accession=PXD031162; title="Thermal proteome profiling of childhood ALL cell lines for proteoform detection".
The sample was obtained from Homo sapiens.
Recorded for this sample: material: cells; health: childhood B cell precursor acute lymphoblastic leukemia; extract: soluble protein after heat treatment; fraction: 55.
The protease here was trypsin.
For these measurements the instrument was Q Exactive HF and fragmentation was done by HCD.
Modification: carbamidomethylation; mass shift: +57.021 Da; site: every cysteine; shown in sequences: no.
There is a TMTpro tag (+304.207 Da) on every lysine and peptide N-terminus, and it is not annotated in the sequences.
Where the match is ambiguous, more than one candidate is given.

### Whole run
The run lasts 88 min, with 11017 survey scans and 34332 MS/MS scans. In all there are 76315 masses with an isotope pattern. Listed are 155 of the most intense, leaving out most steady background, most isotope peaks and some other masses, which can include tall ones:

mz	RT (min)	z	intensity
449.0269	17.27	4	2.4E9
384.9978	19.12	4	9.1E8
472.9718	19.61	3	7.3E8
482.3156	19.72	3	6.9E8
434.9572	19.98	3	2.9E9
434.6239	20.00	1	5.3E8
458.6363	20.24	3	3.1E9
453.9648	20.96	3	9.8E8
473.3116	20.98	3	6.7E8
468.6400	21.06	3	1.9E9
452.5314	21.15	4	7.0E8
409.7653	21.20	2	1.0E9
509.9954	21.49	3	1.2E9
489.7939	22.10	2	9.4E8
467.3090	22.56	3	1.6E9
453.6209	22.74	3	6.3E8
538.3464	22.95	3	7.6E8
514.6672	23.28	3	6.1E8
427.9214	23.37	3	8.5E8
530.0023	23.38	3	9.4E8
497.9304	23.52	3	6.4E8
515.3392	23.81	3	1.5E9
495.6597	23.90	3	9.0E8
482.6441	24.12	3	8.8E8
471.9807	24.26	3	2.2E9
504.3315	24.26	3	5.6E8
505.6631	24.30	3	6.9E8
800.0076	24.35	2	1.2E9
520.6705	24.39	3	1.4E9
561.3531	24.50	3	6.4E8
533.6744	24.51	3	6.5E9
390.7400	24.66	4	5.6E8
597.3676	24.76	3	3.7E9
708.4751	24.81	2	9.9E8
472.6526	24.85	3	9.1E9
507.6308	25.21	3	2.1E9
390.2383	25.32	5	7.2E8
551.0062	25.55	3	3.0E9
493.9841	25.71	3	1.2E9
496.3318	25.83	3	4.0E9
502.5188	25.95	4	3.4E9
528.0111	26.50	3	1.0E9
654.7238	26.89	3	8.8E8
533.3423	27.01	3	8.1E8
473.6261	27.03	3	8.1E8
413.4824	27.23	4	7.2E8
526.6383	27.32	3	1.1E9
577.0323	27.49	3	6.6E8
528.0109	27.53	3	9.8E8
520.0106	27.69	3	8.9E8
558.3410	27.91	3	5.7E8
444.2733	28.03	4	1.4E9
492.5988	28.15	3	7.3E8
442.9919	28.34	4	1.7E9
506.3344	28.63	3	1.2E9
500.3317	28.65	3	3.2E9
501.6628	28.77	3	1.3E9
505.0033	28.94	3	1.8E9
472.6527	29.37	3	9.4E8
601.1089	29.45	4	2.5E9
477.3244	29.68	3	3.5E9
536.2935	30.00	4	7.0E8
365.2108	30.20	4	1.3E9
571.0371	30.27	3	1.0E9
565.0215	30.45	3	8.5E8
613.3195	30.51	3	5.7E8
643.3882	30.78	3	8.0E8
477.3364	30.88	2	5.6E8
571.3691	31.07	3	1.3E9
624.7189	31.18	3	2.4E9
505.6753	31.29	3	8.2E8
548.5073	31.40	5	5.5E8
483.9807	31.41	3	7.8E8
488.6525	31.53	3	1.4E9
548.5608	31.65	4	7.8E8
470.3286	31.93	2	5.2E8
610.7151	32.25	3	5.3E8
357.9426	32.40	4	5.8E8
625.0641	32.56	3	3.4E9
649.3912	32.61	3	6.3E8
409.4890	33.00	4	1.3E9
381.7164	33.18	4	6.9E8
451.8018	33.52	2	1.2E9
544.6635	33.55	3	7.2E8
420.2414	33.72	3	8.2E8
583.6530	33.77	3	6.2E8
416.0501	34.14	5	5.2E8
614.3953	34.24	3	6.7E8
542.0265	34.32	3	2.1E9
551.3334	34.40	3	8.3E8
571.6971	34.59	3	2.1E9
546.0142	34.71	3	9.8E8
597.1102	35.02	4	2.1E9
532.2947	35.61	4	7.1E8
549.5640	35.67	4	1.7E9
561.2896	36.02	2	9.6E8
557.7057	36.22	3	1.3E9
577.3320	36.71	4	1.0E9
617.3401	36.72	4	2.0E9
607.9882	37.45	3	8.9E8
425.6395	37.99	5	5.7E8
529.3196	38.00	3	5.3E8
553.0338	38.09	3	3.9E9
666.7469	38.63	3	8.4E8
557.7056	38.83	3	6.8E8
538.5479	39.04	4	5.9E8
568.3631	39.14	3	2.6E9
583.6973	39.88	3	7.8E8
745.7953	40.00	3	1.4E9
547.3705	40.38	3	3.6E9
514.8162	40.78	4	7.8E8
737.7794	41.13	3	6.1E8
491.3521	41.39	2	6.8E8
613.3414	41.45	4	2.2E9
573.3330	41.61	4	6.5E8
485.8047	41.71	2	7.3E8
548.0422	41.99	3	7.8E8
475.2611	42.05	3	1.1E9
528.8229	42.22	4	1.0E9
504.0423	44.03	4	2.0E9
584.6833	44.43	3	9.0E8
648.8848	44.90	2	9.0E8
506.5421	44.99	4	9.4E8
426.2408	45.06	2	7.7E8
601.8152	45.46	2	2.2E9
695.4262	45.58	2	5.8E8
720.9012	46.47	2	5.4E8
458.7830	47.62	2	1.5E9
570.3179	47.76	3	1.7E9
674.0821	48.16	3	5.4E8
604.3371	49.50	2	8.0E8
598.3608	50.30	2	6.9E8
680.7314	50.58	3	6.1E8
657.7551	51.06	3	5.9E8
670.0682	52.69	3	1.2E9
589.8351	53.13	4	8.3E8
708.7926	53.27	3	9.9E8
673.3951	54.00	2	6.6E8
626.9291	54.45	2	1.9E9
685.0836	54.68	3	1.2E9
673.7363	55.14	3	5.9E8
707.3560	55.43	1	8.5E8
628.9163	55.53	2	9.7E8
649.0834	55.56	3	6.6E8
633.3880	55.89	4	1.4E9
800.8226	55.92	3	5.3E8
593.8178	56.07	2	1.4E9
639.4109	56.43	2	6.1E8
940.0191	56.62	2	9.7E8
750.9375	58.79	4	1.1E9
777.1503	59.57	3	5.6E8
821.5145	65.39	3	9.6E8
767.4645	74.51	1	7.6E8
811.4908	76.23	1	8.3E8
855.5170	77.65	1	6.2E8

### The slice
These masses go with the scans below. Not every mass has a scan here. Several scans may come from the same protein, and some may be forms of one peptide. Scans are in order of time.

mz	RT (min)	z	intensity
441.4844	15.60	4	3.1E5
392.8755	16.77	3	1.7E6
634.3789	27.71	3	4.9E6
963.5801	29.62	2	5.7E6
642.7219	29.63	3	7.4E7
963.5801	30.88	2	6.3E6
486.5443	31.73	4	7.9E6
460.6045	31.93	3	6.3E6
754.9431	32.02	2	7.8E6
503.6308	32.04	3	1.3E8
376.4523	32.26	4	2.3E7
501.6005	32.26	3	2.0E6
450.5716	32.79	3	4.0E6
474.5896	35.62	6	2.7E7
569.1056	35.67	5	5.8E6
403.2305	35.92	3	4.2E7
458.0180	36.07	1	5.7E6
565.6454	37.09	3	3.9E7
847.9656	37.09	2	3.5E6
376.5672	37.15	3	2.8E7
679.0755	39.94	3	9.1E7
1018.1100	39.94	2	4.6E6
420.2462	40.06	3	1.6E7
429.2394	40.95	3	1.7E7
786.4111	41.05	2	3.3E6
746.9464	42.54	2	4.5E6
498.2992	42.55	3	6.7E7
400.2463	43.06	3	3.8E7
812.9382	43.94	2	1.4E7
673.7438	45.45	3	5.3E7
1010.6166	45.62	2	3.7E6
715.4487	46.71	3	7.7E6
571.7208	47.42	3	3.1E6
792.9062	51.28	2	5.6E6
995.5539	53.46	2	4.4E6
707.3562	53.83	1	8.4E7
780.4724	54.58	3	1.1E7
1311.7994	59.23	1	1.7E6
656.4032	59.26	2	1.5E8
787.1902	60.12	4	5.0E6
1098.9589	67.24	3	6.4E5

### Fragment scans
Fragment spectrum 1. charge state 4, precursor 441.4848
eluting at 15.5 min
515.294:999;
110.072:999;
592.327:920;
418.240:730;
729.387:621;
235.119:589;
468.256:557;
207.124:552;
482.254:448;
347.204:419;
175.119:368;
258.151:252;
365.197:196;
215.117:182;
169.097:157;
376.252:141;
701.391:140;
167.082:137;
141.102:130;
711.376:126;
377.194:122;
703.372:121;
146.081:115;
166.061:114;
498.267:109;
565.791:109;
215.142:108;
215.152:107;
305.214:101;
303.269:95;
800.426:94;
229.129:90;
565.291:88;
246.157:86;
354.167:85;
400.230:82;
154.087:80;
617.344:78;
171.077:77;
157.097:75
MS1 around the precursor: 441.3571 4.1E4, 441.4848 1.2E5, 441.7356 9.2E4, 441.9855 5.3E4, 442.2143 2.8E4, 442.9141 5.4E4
Peak labels:
175.12  y1
246.16  y2
347.20  y3
418.24  y4
515.29  y5
258.15  y5²⁺
703.37  y7
800.43  y8
376.25  b1
592.33  b3
729.39  b4
365.20  b4²⁺
482.25  b6²⁺
229.13  y2-NH3
400.23  y4-H2O
498.27  y5-NH3
711.38  b4-H2O
565.29  b8-H2O²⁺
701.39  a4
141.10  int. PA-CO
169.10  int. PA
207.12  int. HP-CO
235.12  int. HP
110.07  immonium H
305.21  cleaved tag
565.79  b8-H2O²⁺ isotope
Candidate: ATDHPHPSTPATAR 0.99

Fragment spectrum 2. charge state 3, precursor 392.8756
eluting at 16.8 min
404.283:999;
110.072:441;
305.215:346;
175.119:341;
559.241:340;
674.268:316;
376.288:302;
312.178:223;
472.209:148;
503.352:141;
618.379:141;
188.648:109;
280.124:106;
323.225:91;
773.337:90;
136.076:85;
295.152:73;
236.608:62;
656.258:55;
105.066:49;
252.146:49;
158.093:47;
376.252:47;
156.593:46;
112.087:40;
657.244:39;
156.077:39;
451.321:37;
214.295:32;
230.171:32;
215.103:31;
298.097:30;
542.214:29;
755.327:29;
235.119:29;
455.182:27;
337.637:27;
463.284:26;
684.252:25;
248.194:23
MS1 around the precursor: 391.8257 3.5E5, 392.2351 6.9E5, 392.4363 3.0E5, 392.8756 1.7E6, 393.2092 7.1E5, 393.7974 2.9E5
Peak labels:
175.12  y1
312.18  y2
156.59  y2²⁺
472.21  y3
236.61  y3²⁺
559.24  y4
280.12  y4²⁺
674.27  y5
337.64  y5²⁺
773.34  y6
404.28  b1
503.35  b2
618.38  b3
158.09  y1-NH3
295.15  y2-NH3
455.18  y3-NH3
542.21  y4-NH3
656.26  y5-H2O
657.24  y5-NH3
755.33  y6-H2O
376.29  a1
215.10  int. VN[+0.9840]
298.10  int. CH
110.07  immonium H
112.09  immonium R-NH3
305.22  cleaved tag
Candidate: VVN[+0.9840]SCHR 0.99

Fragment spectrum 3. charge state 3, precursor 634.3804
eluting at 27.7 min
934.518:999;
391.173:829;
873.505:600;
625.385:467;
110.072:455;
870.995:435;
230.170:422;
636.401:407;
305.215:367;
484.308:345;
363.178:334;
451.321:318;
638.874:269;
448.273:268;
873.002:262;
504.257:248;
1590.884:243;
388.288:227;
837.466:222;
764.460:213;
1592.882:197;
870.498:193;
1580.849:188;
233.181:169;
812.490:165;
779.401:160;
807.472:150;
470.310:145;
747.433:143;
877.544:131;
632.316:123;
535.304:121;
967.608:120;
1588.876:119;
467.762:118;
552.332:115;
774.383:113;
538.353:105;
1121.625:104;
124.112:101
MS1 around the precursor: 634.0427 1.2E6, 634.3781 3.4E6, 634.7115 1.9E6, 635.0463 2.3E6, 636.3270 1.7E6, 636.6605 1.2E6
Peak labels:
451.32  y1
538.35  y2
625.39  y3
837.47  y5
934.52  y6
467.76  y6²⁺
448.27  b1
535.30  b2
967.61  b3
484.31  b3²⁺
638.87  b6²⁺
305.22  cleaved tag
Candidate: E[+14.0157]SKPPDSSK 0.90

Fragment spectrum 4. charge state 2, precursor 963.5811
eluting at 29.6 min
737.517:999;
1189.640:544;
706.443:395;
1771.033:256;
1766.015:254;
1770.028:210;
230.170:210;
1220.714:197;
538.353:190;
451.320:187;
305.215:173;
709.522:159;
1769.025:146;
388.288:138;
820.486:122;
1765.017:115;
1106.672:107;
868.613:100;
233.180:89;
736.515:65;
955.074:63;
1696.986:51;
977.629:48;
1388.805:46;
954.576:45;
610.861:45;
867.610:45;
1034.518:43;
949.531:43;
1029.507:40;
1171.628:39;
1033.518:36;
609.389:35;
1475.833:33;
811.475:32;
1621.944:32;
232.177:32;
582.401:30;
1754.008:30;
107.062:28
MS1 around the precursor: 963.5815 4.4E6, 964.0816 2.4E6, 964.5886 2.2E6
Peak labels:
451.32  y1
538.35  y2
609.39  y3
706.44  y4
820.49  y5
949.53  y6
1189.64  y8
737.52  b1
977.63  b3
1106.67  b4
1220.71  b5
610.86  b5²⁺
1388.81  b7
1475.83  b8
1171.63  y8-H2O
709.52  a1
954.58  parent-H2O²⁺
955.07  parent-NH3²⁺
305.22  cleaved tag
Candidate: KPE[+14.0157]ENPASK 0.90

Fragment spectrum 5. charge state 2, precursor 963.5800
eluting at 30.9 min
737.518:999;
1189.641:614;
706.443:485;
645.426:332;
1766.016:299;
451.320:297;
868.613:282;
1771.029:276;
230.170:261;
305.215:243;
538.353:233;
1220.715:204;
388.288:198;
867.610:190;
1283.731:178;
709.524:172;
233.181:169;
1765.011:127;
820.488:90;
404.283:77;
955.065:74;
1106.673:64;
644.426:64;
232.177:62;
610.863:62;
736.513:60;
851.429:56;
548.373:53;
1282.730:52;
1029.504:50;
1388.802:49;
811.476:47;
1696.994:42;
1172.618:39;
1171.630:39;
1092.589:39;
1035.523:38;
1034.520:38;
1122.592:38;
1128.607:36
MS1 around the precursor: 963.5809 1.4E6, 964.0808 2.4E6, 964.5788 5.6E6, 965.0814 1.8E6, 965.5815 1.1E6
Peak labels:
451.32  y1
538.35  y2
706.44  y4
820.49  y5
1092.59  y7
1189.64  y8
737.52  b1
1106.67  b4
1220.72  b5
610.86  b5²⁺
1388.80  b7
1171.63  y8-H2O
1172.62  y8-NH3
709.52  a1
955.07  parent-NH3²⁺
305.22  cleaved tag
Candidate: KPE[+14.0157]ENPASK 0.45; else KPEE[+14.0157]NPASK 0.45

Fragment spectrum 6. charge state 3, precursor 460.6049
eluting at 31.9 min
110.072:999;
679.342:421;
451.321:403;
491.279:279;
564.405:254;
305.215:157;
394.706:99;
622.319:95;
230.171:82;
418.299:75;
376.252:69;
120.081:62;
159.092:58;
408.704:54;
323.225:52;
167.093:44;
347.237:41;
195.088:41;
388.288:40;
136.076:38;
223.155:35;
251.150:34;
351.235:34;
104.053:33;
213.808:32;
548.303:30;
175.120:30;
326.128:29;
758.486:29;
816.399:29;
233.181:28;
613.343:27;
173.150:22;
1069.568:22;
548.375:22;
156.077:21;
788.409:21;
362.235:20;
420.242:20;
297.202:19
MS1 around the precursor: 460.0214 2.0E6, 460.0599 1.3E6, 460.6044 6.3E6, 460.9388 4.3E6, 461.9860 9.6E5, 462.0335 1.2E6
Peak labels:
451.32  y1
564.41  y2
351.24  y3²⁺
758.49  y4
376.25  b1
491.28  b2
622.32  b3
679.34  b4
816.40  b5
408.70  b5²⁺
788.41  a5
167.09  int. GH-CO
195.09  int. GH
223.16  int. HL-CO
251.15  int. HL
326.13  int. MGH
104.05  immonium M
110.07  immonium H
305.22  cleaved tag
Candidate: ADMGHLK 0.99

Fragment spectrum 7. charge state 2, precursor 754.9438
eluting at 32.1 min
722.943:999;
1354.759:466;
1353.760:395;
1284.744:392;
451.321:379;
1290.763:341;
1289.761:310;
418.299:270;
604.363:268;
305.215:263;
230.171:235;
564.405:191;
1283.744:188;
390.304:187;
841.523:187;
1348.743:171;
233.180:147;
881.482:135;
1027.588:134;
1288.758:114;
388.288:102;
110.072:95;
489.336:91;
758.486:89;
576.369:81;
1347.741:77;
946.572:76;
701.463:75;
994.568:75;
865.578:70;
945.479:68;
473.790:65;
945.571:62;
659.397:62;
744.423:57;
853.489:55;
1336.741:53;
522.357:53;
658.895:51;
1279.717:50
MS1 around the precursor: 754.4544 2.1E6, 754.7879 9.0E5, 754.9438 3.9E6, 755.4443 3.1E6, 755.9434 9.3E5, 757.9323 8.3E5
Compared with scan 6, the neutral mass is about 129.08 Da heavier. Recurring here: scan 6's y1, y2 and y4. Moved by the same mass: scan 6's b5 to 945.48 (b6 here).
Peak labels:
451.32  y1
564.41  y2
701.46  y3
758.49  y4
418.30  b1
489.34  b2
604.36  b3
945.48  b6
841.52  y5-CH4SO
1027.59  y7-CH4SO
744.42  b5-CH4SO
881.48  b6-CH4SO
994.57  b7-CH4SO
390.30  a1
576.37  a3
722.94  parent-CH4SO²⁺
110.07  immonium H
305.22  cleaved tag
Candidate: IADM[+15.9949]GHLK 0.99

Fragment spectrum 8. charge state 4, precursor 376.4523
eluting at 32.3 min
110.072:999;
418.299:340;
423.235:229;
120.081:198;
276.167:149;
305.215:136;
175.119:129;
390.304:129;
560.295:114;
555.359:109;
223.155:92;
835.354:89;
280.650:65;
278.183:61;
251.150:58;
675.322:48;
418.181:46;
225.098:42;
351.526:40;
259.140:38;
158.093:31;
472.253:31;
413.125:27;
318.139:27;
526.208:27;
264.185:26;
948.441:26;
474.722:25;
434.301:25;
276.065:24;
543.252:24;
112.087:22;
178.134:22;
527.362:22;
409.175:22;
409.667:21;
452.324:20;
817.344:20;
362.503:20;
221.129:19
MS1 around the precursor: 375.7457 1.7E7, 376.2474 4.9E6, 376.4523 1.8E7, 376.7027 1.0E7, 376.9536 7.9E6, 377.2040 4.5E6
Peak labels:
175.12  y1
276.17  y2
423.24  y3
560.30  y4
280.65  y4²⁺
675.32  y5
835.35  y6
418.18  y6²⁺
948.44  y7
474.72  y7²⁺
543.25  y8²⁺
362.50  y8³⁺
418.30  b1
555.36  b2
278.18  b2²⁺
472.25  b5²⁺
158.09  y1-NH3
259.14  y2-NH3
817.34  y6-H2O
409.18  y6-H2O²⁺
409.67  y6-NH3²⁺
390.30  a1
527.36  a2
223.16  int. HI-CO
251.15  int. HI
276.07  int. CD
413.13  int. CDH
526.21  int. HICD
110.07  immonium H
112.09  immonium R-NH3
120.08  immonium F
305.22  cleaved tag
Candidate: LHICDHFTR 0.99

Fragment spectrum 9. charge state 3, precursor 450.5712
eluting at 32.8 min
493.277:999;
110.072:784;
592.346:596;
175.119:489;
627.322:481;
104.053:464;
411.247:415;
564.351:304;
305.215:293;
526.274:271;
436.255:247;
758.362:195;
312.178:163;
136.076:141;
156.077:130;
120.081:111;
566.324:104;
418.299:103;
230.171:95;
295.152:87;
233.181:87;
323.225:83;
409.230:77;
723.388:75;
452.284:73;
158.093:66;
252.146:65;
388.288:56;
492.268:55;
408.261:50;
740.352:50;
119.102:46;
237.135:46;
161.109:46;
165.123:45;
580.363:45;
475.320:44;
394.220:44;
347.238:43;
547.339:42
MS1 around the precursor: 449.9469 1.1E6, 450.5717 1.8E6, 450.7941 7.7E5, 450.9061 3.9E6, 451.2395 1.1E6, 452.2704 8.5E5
Peak labels:
175.12  y1
312.18  y2
411.25  y3
526.27  y4
627.32  y5
758.36  y6
436.26  b1
493.28  b2
592.35  b3
723.39  b4
158.09  y1-NH3
295.15  y2-NH3
394.22  y3-NH3
740.35  y6-H2O
408.26  a1
564.35  a3
237.14  int. VH
104.05  immonium M
110.07  immonium H
305.22  cleaved tag
Candidate: MGVMTDVHR 0.99

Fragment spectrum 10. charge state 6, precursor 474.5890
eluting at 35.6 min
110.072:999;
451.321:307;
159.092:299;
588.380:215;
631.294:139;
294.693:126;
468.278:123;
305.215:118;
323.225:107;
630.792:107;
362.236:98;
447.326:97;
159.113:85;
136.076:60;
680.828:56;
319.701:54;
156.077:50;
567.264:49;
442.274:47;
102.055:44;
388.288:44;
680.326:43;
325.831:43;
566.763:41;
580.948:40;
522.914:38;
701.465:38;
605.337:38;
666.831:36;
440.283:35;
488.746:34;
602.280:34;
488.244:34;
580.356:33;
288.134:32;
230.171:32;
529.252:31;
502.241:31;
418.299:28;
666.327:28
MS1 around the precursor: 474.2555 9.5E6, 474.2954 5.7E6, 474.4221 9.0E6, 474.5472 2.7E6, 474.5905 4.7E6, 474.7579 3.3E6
Peak labels:
451.32  y1
588.38  y2
294.69  y2²⁺
701.47  y3
468.28  b1
605.34  b2
502.24  b5²⁺
566.76  b6²⁺
602.28  b7²⁺
630.79  b8²⁺
680.33  b9²⁺
440.28  a1
288.13  int. TW
102.06  immonium E
110.07  immonium H
136.08  immonium Y
159.09  immonium W
305.22  cleaved tag
567.26  b6²⁺ isotope
631.29  b8²⁺ isotope
680.83  b9²⁺ isotope
Candidate: YHCTHEAGVHSVGLTWIHK picked at isotope +2 0.99

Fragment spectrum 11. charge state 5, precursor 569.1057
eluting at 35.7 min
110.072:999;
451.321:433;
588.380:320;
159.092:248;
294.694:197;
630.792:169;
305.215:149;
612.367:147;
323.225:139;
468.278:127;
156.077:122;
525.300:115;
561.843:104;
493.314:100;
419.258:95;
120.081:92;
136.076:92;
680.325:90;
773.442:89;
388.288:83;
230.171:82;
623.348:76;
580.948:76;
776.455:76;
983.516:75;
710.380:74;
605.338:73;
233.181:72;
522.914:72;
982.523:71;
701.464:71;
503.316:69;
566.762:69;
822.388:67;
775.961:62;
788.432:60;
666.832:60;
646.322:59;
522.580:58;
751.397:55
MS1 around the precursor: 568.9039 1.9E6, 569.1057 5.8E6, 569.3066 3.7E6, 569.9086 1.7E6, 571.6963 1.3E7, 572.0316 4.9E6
Peak labels:
451.32  y1
588.38  y2
294.69  y2²⁺
701.46  y3
468.28  b1
605.34  b2
566.76  b6²⁺
630.79  b8²⁺
680.33  b9²⁺
110.07  immonium H
136.08  immonium Y
159.09  immonium W
305.22  cleaved tag
Candidate: YHCTHEAGVHSVGLTWIHK picked at isotope +1 0.90

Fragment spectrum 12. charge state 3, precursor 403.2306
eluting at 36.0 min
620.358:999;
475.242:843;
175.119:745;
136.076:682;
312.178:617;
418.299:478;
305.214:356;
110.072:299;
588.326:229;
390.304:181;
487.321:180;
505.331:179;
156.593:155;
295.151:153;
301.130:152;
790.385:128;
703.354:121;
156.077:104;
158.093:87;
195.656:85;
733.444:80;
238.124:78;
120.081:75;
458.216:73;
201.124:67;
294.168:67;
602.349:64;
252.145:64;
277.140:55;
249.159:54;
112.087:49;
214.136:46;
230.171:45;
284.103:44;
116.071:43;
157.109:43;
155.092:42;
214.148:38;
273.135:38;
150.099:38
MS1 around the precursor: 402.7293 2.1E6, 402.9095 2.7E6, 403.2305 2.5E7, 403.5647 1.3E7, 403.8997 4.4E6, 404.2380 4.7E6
Peak labels:
175.12  y1
312.18  y2
156.59  y2²⁺
475.24  y3
238.12  y3²⁺
588.33  y4
703.35  y5
790.39  y6
418.30  b1
505.33  b2
620.36  b3
733.44  b4
157.11  y1-H2O
158.09  y1-NH3
294.17  y2-H2O
295.15  y2-NH3
458.22  y3-NH3
487.32  b2-H2O
602.35  b3-H2O
390.30  a1
273.14  int. YH-CO
301.13  int. YH
110.07  immonium H
112.09  immonium R-NH3
136.08  immonium Y
305.21  cleaved tag
Candidate: LSDLYHR 0.99

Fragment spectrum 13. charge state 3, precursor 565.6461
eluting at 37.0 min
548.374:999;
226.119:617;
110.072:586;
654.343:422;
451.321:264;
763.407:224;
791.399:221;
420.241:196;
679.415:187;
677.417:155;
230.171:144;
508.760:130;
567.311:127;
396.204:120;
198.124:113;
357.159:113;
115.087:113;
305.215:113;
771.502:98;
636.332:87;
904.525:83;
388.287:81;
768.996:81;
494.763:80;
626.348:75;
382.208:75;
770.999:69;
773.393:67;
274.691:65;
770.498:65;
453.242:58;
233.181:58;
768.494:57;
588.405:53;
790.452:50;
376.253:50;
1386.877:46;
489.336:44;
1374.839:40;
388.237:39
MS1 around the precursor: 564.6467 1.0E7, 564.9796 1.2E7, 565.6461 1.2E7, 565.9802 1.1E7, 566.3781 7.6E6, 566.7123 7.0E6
Peak labels:
451.32  y1
548.37  y2
274.69  y2²⁺
679.42  y3
904.53  y5
420.24  b1
567.31  b2
654.34  b3
791.40  b4
396.20  b4²⁺
508.76  b6²⁺
790.45  y4-NH3
636.33  b3-H2O
773.39  b4-H2O
626.35  a3
763.41  a4
198.12  int. PQ-CO
226.12  int. PQ
357.16  int. PQM
110.07  immonium H
305.22  cleaved tag
Candidate: DFSHPQMPK 0.99

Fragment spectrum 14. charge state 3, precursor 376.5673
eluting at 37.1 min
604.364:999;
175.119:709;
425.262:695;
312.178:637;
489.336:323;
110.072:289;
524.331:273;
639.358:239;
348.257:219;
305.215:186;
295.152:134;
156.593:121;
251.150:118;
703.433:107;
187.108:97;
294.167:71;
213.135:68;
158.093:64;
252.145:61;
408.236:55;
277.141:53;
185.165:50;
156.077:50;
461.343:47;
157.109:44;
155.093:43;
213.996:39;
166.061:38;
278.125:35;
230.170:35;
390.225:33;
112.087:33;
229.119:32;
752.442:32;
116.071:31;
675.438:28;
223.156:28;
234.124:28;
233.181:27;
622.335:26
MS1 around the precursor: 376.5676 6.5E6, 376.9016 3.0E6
Peak labels:
175.12  y1
312.18  y2
156.59  y2²⁺
425.26  y3
213.14  y3²⁺
524.33  y4
639.36  y5
752.44  y6
489.34  b2
604.36  b3
703.43  b4
157.11  y1-H2O
158.09  y1-NH3
294.17  y2-H2O
295.15  y2-NH3
408.24  y3-NH3
622.34  y5-NH3
348.26  a1
461.34  a2
675.44  a4
223.16  int. LH-CO
229.12  int. LD
251.15  int. LH
110.07  immonium H
112.09  immonium R-NH3
305.22  cleaved tag
Candidate: ALDVLHR 0.99

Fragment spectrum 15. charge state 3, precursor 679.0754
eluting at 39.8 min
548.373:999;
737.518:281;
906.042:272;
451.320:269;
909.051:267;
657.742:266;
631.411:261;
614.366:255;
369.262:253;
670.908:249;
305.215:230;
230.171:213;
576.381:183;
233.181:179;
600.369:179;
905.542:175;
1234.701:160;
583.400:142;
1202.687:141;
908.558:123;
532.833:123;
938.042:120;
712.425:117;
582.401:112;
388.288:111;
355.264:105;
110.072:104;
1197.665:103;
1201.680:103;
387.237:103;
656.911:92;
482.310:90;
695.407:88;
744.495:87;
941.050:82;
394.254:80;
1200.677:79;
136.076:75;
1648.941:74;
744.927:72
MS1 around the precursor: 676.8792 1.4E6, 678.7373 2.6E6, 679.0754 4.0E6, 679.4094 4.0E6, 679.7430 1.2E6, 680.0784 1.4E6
Peak labels:
451.32  y1
548.37  y2
695.41  y3
737.52  b1
369.26  b1²⁺
482.31  b3²⁺
532.83  b4²⁺
614.37  b5²⁺
670.91  b6²⁺
631.41  y3-CH4SO
744.50  y4-CH4SO
1234.70  y8-CH4SO
657.74  parent-CH4SO³⁺
136.08  immonium Y
305.22  cleaved tag
Candidate: KPETYLM[+15.9949]PK 0.99

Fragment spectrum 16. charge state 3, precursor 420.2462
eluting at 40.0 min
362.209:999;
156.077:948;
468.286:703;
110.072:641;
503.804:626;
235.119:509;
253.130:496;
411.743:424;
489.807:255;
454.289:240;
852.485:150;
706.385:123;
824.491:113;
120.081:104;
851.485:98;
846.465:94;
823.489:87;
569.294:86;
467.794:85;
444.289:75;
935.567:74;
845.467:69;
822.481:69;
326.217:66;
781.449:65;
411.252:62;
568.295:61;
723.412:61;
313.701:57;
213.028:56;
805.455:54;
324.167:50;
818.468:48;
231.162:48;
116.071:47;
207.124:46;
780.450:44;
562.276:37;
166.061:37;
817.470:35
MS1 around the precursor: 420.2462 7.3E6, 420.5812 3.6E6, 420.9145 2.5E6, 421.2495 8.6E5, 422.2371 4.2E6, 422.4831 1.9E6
Peak labels:
156.08  y1
253.13  y2
324.17  y3
231.16  b1²⁺
723.41  b3
362.21  b3²⁺
822.48  b4
411.74  b4²⁺
935.57  b5
468.29  b5²⁺
503.80  b6²⁺
235.12  y2-H2O
706.39  b3-NH3
805.46  b4-NH3
110.07  immonium H
120.08  immonium F
Candidate: RFDVLAPH 0.99

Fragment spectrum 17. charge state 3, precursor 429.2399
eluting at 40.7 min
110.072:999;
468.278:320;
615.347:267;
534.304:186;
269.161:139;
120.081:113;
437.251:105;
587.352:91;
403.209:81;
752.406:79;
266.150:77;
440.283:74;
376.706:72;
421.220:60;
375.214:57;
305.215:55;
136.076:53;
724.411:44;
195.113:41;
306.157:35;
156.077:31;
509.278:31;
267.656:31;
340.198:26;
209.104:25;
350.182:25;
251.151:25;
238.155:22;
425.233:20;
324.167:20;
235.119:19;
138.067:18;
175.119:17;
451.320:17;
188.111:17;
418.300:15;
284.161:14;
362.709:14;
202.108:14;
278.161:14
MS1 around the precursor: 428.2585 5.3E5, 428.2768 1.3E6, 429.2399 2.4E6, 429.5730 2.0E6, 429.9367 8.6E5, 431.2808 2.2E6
Peak labels:
269.16  y2
340.20  y3
437.25  y4
534.30  y5
267.66  y5²⁺
468.28  b1
615.35  b2
752.41  b3
376.71  b3²⁺
425.23  b4²⁺
509.28  b6²⁺
251.15  y2-H2O
440.28  a1
587.35  a2
724.41  a3
195.11  int. PP
209.10  int. AH
235.12  int. HP
266.15  int. PPA
306.16  int. PAH
403.21  int. HPPA
110.07  immonium H
120.08  immonium F
136.08  immonium Y
305.22  cleaved tag
Candidate: YFHPPAHL 0.99

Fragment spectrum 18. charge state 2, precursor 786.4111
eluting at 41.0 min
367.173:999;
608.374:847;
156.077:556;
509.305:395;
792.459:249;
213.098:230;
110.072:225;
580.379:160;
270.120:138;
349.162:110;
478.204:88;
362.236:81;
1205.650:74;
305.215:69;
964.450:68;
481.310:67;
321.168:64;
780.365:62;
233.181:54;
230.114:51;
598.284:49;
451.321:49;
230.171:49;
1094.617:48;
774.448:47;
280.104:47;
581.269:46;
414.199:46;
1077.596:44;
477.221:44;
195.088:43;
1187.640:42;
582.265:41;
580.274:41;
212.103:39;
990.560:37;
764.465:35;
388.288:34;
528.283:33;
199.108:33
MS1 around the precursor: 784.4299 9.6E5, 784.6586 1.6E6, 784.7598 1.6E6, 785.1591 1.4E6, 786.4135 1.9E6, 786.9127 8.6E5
Peak labels:
156.08  y1
213.10  y2
270.12  y3
367.17  y4
582.27  y6
780.37  y8
964.45  y10
362.24  b1
509.31  b2
608.37  b3
792.46  b5
990.56  b7
1077.60  b8
1205.65  b9
195.09  y2-H2O
349.16  y4-H2O
478.20  y5-NH3
774.45  b5-H2O
1187.64  b9-H2O
481.31  a2
580.38  a3
764.47  a5
199.11  int. PT
212.10  int. PGG
414.20  int. PTSQ
598.28  int. PSPTSQ
110.07  immonium H
305.22  cleaved tag
Candidate: GFVPSPTSQPGGH 0.99

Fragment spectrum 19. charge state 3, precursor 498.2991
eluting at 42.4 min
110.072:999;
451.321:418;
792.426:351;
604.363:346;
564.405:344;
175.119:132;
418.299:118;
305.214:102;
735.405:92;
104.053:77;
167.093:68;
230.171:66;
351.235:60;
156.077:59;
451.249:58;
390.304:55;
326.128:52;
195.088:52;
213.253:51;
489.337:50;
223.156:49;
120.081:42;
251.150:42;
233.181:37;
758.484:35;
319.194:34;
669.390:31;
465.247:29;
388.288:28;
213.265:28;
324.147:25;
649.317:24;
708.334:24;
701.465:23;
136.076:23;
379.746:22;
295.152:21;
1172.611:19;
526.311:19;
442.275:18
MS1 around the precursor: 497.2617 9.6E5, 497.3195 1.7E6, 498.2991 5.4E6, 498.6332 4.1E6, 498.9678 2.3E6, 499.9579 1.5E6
Compared with scan 7, the neutral mass is about 16.00 Da lighter. The peaks in common include scan 7's b1, b2, b3, y1, y2, y3 and y4.
Peak labels:
451.32  y1
564.41  y2
701.47  y3
351.24  y3²⁺
758.48  y4
379.75  y4²⁺
418.30  b1
489.34  b2
604.36  b3
735.41  b4
792.43  b5
465.25  b6²⁺
390.30  a1
167.09  int. GH-CO
195.09  int. GH
223.16  int. HL-CO
251.15  int. HL
326.13  int. MGH
104.05  immonium M
110.07  immonium H
305.21  cleaved tag
Candidate: IADMGHLK 0.99

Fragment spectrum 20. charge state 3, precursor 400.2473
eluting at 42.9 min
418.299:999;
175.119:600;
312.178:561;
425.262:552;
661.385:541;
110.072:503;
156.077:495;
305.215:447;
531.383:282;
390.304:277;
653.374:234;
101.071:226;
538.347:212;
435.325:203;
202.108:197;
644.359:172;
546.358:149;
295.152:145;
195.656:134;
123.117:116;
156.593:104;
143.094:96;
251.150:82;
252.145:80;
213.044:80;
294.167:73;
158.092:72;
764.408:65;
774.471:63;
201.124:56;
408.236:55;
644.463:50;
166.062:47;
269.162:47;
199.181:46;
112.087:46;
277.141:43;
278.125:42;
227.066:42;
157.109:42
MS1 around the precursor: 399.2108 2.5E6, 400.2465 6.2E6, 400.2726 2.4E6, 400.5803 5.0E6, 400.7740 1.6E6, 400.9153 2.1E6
Peak labels:
175.12  y1
312.18  y2
156.59  y2²⁺
425.26  y3
538.35  y4
653.37  y5
418.30  b1
546.36  b2
661.39  b3
774.47  b4
157.11  y1-H2O
158.09  y1-NH3
294.17  y2-H2O
295.15  y2-NH3
408.24  y3-NH3
764.41  y6-NH3
644.36  b3-NH3
390.30  a1
251.15  int. IH
101.07  immonium Q
110.07  immonium H
112.09  immonium R-NH3
305.22  cleaved tag
Candidate: LQDLIHR 0.85; else LQDLLHR 0.15

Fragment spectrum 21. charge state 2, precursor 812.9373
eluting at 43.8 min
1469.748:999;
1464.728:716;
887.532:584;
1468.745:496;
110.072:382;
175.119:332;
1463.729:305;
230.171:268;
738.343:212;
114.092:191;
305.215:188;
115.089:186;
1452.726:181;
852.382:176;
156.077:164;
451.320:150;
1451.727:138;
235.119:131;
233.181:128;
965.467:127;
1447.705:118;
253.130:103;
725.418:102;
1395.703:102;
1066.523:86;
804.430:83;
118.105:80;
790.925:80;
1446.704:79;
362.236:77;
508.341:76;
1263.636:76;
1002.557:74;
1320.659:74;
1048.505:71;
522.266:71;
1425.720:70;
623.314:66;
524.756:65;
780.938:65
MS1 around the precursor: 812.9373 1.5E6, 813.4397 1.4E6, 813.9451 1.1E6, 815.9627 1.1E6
Peak labels:
175.12  y1
887.53  y8
1002.56  y9
1263.64  y11
362.24  b1
522.27  b2
623.31  b3
738.34  b4
852.38  b5
965.47  b6
1066.52  b7
1048.51  b7-H2O
804.43  parent-NH3²⁺
305.22  cleaved tag
Candidate: GCTDNLTLTVAR 0.99

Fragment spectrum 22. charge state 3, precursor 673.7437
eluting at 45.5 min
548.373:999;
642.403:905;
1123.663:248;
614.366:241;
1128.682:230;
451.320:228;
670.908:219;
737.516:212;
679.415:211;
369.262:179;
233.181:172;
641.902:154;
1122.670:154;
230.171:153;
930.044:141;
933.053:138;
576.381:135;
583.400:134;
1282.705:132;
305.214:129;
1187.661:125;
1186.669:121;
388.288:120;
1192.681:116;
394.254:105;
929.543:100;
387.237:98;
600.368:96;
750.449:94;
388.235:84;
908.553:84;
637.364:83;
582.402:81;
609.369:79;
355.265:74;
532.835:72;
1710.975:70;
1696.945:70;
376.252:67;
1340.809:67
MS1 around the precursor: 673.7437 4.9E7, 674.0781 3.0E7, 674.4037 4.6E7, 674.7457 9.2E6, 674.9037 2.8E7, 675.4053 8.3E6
Against scan 15, the neutral mass is about 16.00 Da lighter. Recurring here: scan 15's b1, b1²⁺, b4²⁺, b5²⁺, b6²⁺, y1 and y2. Shifted by that mass: scan 15's y3 to 679.42.
Peak labels:
451.32  y1
548.37  y2
679.42  y3
1282.71  y8
737.52  b1
369.26  b1²⁺
532.84  b4²⁺
614.37  b5²⁺
1340.81  b6
670.91  b6²⁺
305.21  cleaved tag
Candidate: KPETYLMPK 0.99

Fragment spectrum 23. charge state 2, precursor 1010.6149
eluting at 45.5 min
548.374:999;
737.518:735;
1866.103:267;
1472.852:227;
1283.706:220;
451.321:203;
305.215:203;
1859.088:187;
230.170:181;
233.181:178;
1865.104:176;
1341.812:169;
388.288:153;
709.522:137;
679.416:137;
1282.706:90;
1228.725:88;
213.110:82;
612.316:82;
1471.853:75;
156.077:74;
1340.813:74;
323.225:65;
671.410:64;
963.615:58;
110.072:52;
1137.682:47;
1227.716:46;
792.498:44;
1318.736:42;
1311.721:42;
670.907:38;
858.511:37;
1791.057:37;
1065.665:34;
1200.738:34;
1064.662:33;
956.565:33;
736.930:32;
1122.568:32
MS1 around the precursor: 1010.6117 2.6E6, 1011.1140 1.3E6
Peak labels:
451.32  y1
548.37  y2
679.42  y3
792.50  y4
1282.71  y8
737.52  b1
963.62  b3
1064.66  b4
1227.72  b5
1340.81  b6
670.91  b6²⁺
1471.85  b7
709.52  a1
305.22  cleaved tag
671.41  b6²⁺ isotope
1065.67  b4 isotope
1228.73  b5 isotope
1283.71  y8 isotope
1341.81  b6 isotope
1472.85  b7 isotope
Candidate: KPETYLMPK picked at isotope +1 0.99

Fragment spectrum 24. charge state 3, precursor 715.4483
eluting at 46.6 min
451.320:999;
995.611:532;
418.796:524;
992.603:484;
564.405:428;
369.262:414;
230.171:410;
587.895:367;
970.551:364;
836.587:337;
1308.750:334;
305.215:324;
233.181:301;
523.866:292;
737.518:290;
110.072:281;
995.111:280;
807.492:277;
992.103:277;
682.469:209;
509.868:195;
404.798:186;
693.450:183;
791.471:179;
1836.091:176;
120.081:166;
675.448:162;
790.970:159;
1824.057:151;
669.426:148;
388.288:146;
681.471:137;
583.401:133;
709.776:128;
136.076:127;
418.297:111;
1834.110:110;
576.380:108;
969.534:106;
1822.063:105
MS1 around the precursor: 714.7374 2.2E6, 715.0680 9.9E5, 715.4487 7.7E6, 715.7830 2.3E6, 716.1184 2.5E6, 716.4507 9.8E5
Peak labels:
451.32  y1
564.41  y2
693.45  y3
807.49  y4
970.55  y5
1308.75  y8
737.52  b1
369.26  b1²⁺
836.59  b2
418.80  b2²⁺
523.87  b4²⁺
587.90  b5²⁺
669.43  b6²⁺
790.97  b8²⁺
709.78  parent-NH3³⁺
136.08  immonium Y
305.22  cleaved tag
791.47  b8²⁺ isotope
Candidate: KVPLQYNELK 0.99

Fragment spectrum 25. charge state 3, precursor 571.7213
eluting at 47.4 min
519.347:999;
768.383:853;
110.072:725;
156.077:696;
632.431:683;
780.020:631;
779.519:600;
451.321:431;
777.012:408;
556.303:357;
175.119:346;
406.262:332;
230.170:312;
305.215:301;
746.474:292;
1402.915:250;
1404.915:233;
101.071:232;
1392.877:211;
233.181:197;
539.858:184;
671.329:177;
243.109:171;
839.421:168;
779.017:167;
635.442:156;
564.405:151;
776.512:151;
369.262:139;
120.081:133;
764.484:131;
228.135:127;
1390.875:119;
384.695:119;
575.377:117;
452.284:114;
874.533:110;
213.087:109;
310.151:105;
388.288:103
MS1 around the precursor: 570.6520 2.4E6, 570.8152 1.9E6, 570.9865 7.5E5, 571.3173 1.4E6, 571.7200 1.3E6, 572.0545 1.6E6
Peak labels:
451.32  y1
564.41  y2
635.44  y3
764.48  y4
369.26  b1²⁺
539.86  b4²⁺
575.38  b5²⁺
746.47  y4-H2O
305.22  cleaved tag
Candidate: KVLEALK 0.85; else other 0.15

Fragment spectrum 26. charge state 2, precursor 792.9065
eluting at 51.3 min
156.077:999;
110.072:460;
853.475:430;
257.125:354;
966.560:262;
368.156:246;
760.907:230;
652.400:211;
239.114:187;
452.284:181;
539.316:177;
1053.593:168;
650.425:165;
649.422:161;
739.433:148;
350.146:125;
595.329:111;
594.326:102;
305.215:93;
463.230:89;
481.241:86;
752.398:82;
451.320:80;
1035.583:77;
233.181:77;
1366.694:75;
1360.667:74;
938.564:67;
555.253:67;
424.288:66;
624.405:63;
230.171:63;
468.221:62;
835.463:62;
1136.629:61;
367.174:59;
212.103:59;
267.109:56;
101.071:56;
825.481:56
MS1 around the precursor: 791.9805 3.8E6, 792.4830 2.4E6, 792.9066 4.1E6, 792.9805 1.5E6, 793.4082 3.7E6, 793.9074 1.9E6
Peak labels:
156.08  y1
257.13  y2
452.28  b1
539.32  b2
652.40  b3
739.43  b4
853.48  b5
966.56  b6
1053.59  b7
239.11  y2-H2O
367.17  y3-H2O
368.16  y3-NH3
468.22  y4-CH4SO
555.25  y5-CH4SO
835.46  b5-H2O
1035.58  b7-H2O
1136.63  b8-CH4SO
424.29  a1
624.41  a3
825.48  a5
938.56  a6
760.91  parent-CH4SO²⁺
101.07  immonium Q
110.07  immonium H
305.22  cleaved tag
Candidate: FSISNLSM[+15.9949]QTH 0.99

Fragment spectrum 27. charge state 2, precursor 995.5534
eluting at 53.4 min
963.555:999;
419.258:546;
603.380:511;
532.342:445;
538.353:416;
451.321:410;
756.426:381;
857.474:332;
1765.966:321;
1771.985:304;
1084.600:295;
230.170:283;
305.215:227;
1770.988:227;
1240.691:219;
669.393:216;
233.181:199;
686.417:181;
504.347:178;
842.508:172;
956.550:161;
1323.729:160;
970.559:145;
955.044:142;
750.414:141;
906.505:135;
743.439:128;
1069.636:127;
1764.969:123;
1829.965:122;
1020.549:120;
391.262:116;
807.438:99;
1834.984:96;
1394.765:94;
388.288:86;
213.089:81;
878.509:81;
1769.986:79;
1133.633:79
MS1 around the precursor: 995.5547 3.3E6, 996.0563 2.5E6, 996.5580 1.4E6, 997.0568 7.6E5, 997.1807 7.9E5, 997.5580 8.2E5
Peak labels:
451.32  y1
538.35  y2
669.39  y3
756.43  y4
857.47  y5
970.56  y6
1084.60  y7
1240.69  y9
419.26  b1
532.34  b2
603.38  b3
750.41  b4
807.44  b5
906.51  b6
1020.55  b7
1133.63  b8
1323.73  y10-CH4SO
1394.77  y11-CH4SO
686.42  b4-CH4SO
743.44  b5-CH4SO
842.51  b6-CH4SO
956.55  b7-CH4SO
1069.64  b8-CH4SO
391.26  a1
504.35  a2
878.51  a6
963.56  parent-CH4SO²⁺
305.22  cleaved tag
Candidate: NLAM[+15.9949]GVNLTSMSK 0.99

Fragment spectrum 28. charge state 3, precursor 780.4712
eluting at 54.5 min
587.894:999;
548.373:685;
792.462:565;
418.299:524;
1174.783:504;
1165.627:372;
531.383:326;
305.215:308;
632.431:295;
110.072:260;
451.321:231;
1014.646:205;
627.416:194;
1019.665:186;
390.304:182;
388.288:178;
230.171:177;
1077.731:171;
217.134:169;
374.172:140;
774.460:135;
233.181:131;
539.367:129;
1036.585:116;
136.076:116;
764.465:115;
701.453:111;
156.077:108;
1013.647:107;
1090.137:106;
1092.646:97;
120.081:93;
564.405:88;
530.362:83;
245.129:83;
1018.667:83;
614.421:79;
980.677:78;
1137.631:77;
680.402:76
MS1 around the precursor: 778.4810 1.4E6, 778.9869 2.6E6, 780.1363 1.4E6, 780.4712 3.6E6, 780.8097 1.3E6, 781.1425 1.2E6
Peak labels:
451.32  y1
548.37  y2
980.68  y3
1077.73  y4
539.37  y4²⁺
1174.78  y5
587.89  y5²⁺
418.30  b1
531.38  b2
632.43  b3
792.46  b4
1036.59  b6
1165.63  b7
530.36  y2-H2O
614.42  b3-H2O
390.30  a1
764.47  a4
1137.63  a7
217.13  int. PF-CO
245.13  int. PF
374.17  int. PFE
627.42  int. PPK
120.08  immonium F
305.22  cleaved tag
Candidate: ILTCPFEPPKPK 0.99

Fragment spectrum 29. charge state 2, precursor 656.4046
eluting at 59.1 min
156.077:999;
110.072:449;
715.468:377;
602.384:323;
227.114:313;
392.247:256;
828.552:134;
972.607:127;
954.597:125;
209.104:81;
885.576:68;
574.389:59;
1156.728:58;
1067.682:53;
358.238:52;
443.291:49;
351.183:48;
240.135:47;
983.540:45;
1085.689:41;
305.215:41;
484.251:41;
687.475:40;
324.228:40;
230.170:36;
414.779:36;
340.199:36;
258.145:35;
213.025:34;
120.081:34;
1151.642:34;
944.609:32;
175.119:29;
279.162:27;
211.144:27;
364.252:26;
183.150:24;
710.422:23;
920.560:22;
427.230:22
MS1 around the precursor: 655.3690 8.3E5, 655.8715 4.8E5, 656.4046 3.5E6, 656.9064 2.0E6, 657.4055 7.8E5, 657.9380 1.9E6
Peak labels:
156.08  y1
227.11  y2
340.20  y3
427.23  y4
484.25  y5
710.42  y7
920.56  y9
392.25  b1
602.38  b3
715.47  b4
828.55  b5
885.58  b6
972.61  b7
1085.69  b8
1156.73  b9
209.10  y2-H2O
954.60  b7-H2O
1067.68  b8-H2O
364.25  a1
574.39  a3
687.48  a4
944.61  a7
183.15  int. PI-CO
211.14  int. PI
240.14  int. LGS-H2O
258.15  int. LGS
324.23  int. PIL
110.07  immonium H
305.22  cleaved tag
Candidate: SPILLGSLAH 0.99

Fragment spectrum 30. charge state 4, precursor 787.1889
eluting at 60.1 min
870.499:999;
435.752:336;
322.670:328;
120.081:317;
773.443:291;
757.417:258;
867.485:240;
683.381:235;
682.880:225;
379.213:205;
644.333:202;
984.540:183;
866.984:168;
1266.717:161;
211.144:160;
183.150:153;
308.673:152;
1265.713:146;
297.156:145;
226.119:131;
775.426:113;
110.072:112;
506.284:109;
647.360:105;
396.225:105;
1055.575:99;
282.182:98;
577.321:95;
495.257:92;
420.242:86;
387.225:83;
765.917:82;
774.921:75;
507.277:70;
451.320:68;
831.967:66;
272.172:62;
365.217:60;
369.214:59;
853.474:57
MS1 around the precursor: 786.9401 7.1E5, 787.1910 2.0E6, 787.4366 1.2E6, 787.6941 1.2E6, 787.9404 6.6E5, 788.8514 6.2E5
Peak labels:
272.17  y2
506.28  y4
577.32  y5
773.44  y7
387.23  y7²⁺
984.54  y9
1055.58  y10
1265.71  y12
420.24  b1
507.28  b2
644.33  b3
322.67  b3²⁺
757.42  b4
379.21  b4²⁺
870.50  b5
435.75  b5²⁺
647.36  b9²⁺
682.88  b10²⁺
774.92  b12²⁺
866.98  b14²⁺
853.47  y8-NH3
765.92  b12-H2O²⁺
183.15  int. IP-CO
211.14  int. IP
226.12  int. PQ
282.18  int. PLA
297.16  int. PQA
365.22  int. PPVA
369.21  int. APSI
396.23  int. PLAN
495.26  int. PTPQA
110.07  immonium H
120.08  immonium F
683.38  b10²⁺ isotope
775.43  b12²⁺ isotope
867.49  b14²⁺ isotope
1266.72  y12 isotope
Candidate: DSHLIPTPQAPSIAFPLANPPVAPHPR picked at isotope +1 0.99

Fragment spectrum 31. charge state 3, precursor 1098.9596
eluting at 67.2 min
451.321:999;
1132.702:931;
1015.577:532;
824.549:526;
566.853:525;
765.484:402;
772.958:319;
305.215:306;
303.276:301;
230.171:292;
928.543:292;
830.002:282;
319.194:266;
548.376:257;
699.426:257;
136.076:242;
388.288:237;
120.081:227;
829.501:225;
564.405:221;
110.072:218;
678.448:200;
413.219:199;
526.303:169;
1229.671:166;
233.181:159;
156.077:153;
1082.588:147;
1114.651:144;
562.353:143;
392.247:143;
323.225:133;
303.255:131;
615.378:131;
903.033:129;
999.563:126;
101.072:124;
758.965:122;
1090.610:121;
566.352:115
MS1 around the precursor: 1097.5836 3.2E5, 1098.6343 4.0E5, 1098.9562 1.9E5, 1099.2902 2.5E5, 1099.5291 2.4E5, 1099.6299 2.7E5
Peak labels:
451.32  y1
564.41  y2
678.45  y3
765.48  y4
928.54  y5
1015.58  y6
1114.65  y7
1229.67  y8
392.25  b1
824.55  b2
1132.70  b5
566.85  b5²⁺
615.38  b6²⁺
699.43  b8²⁺
772.96  b9²⁺
829.50  b10²⁺
903.03  b11²⁺
1090.61  b14²⁺
413.22  int. PPAF
526.30  int. PPAFI
120.08  immonium F
136.08  immonium Y
305.22  cleaved tag
830.00  b10²⁺ isotope
Candidate: SKPPNPPAFIFM[+15.9949]IDVSYSNIK picked at isotope +1 0.99

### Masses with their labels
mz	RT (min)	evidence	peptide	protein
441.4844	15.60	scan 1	ATDHPHPSTPATAR	CIT
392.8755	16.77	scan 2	VVN[+0.9840]SCHR	CCT5
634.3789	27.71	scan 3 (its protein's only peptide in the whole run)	E[+14.0157]SKPPDSSK	TF of Bos taurus, a contaminant (rests on one peptide)
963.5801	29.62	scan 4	KPE[+14.0157]ENPASK	EIF4B
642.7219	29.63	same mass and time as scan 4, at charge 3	KPE[+14.0157]ENPASK	EIF4B
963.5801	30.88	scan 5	KPE[+14.0157]ENPASK (site uncertain)	EIF4B
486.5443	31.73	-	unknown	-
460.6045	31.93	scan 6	ADMGHLK	PCNA
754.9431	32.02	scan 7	IADM[+15.9949]GHLK	PCNA
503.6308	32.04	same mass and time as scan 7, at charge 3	IADM[+15.9949]GHLK	PCNA
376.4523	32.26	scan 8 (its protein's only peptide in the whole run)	LHICDHFTR	ZC3HAV1 (rests on one peptide)
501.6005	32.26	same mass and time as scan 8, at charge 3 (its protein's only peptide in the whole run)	LHICDHFTR	ZC3HAV1 (rests on one peptide)
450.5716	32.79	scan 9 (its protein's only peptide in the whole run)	MGVMTDVHR	NSMCE1 (rests on one peptide)
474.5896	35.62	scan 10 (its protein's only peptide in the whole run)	YHCTHEAGVHSVGLTWIHK picked at isotope +2	NUP88 (rests on one peptide)
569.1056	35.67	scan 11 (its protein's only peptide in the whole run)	YHCTHEAGVHSVGLTWIHK picked at isotope +1	NUP88 (rests on one peptide)
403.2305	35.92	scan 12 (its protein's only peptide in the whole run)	LSDLYHR	MON1B (rests on one peptide)
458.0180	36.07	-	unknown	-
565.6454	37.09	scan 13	DFSHPQMPK	CCT5
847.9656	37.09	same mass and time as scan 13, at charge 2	DFSHPQMPK	CCT5
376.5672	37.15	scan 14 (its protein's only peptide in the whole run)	ALDVLHR	USP27X (or a close relative) (rests on one peptide)
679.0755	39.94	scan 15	KPETYLM[+15.9949]PK	NCF1B (or a close relative)
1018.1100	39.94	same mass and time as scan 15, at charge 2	KPETYLM[+15.9949]PK	NCF1B (or a close relative)
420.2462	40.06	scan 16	RFDVLAPH	MYO18A
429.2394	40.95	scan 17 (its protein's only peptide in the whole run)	YFHPPAHL	MBNL1 (or a close relative) (rests on one peptide)
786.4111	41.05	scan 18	GFVPSPTSQPGGH	VARS1
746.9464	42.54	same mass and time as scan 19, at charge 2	IADMGHLK	PCNA
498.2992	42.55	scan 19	IADMGHLK	PCNA
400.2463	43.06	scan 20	LQDLIHR	MTMR14 (or a close relative)
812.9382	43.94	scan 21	GCTDNLTLTVAR	PDLIM1
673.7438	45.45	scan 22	KPETYLMPK	NCF1B (or a close relative)
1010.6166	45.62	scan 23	KPETYLMPK picked at isotope +1	NCF1B (or a close relative)
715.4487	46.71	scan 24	KVPLQYNELK	a variant or close relative of CIT
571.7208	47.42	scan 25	KVLEALK	PCNA (or a close relative)
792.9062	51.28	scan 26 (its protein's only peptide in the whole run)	FSISNLSM[+15.9949]QTH	BIRC2 (rests on one peptide)
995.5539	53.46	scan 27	NLAM[+15.9949]GVNLTSMSK	PCNA
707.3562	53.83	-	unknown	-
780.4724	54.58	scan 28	ILTCPFEPPKPK	CCT5
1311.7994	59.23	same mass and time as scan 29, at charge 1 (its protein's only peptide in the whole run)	SPILLGSLAH	HIBADH (rests on one peptide)
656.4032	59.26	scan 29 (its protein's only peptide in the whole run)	SPILLGSLAH	HIBADH (rests on one peptide)
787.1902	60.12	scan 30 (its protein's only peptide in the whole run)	DSHLIPTPQAPSIAFPLANPPVAPHPR picked at isotope +1	TOPBP1 (rests on one peptide)
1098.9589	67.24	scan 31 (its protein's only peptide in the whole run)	SKPPNPPAFIFM[+15.9949]IDVSYSNIK picked at isotope +1	SEC24D (rests on one peptide)

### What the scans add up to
- Scans 1 and 24: 2 peptides of Citron Rho-interacting kinase (CIT, O14578) or of its close relatives.
- Scans 2, 13 and 28: 3 peptides of T-complex protein 1 subunit epsilon (CCT5, P48643). These scans cover residues 177-183, 233-241 and 250-261 of its 541 residues.
- Scans 6, 7, 19, 25 and 27: 4 peptides of Proliferating cell nuclear antigen (PCNA, P12004). These scans cover residues 14-20, 65-77 and 241-248 of its 261 residues. 1 of the peptides could also come from a close relative.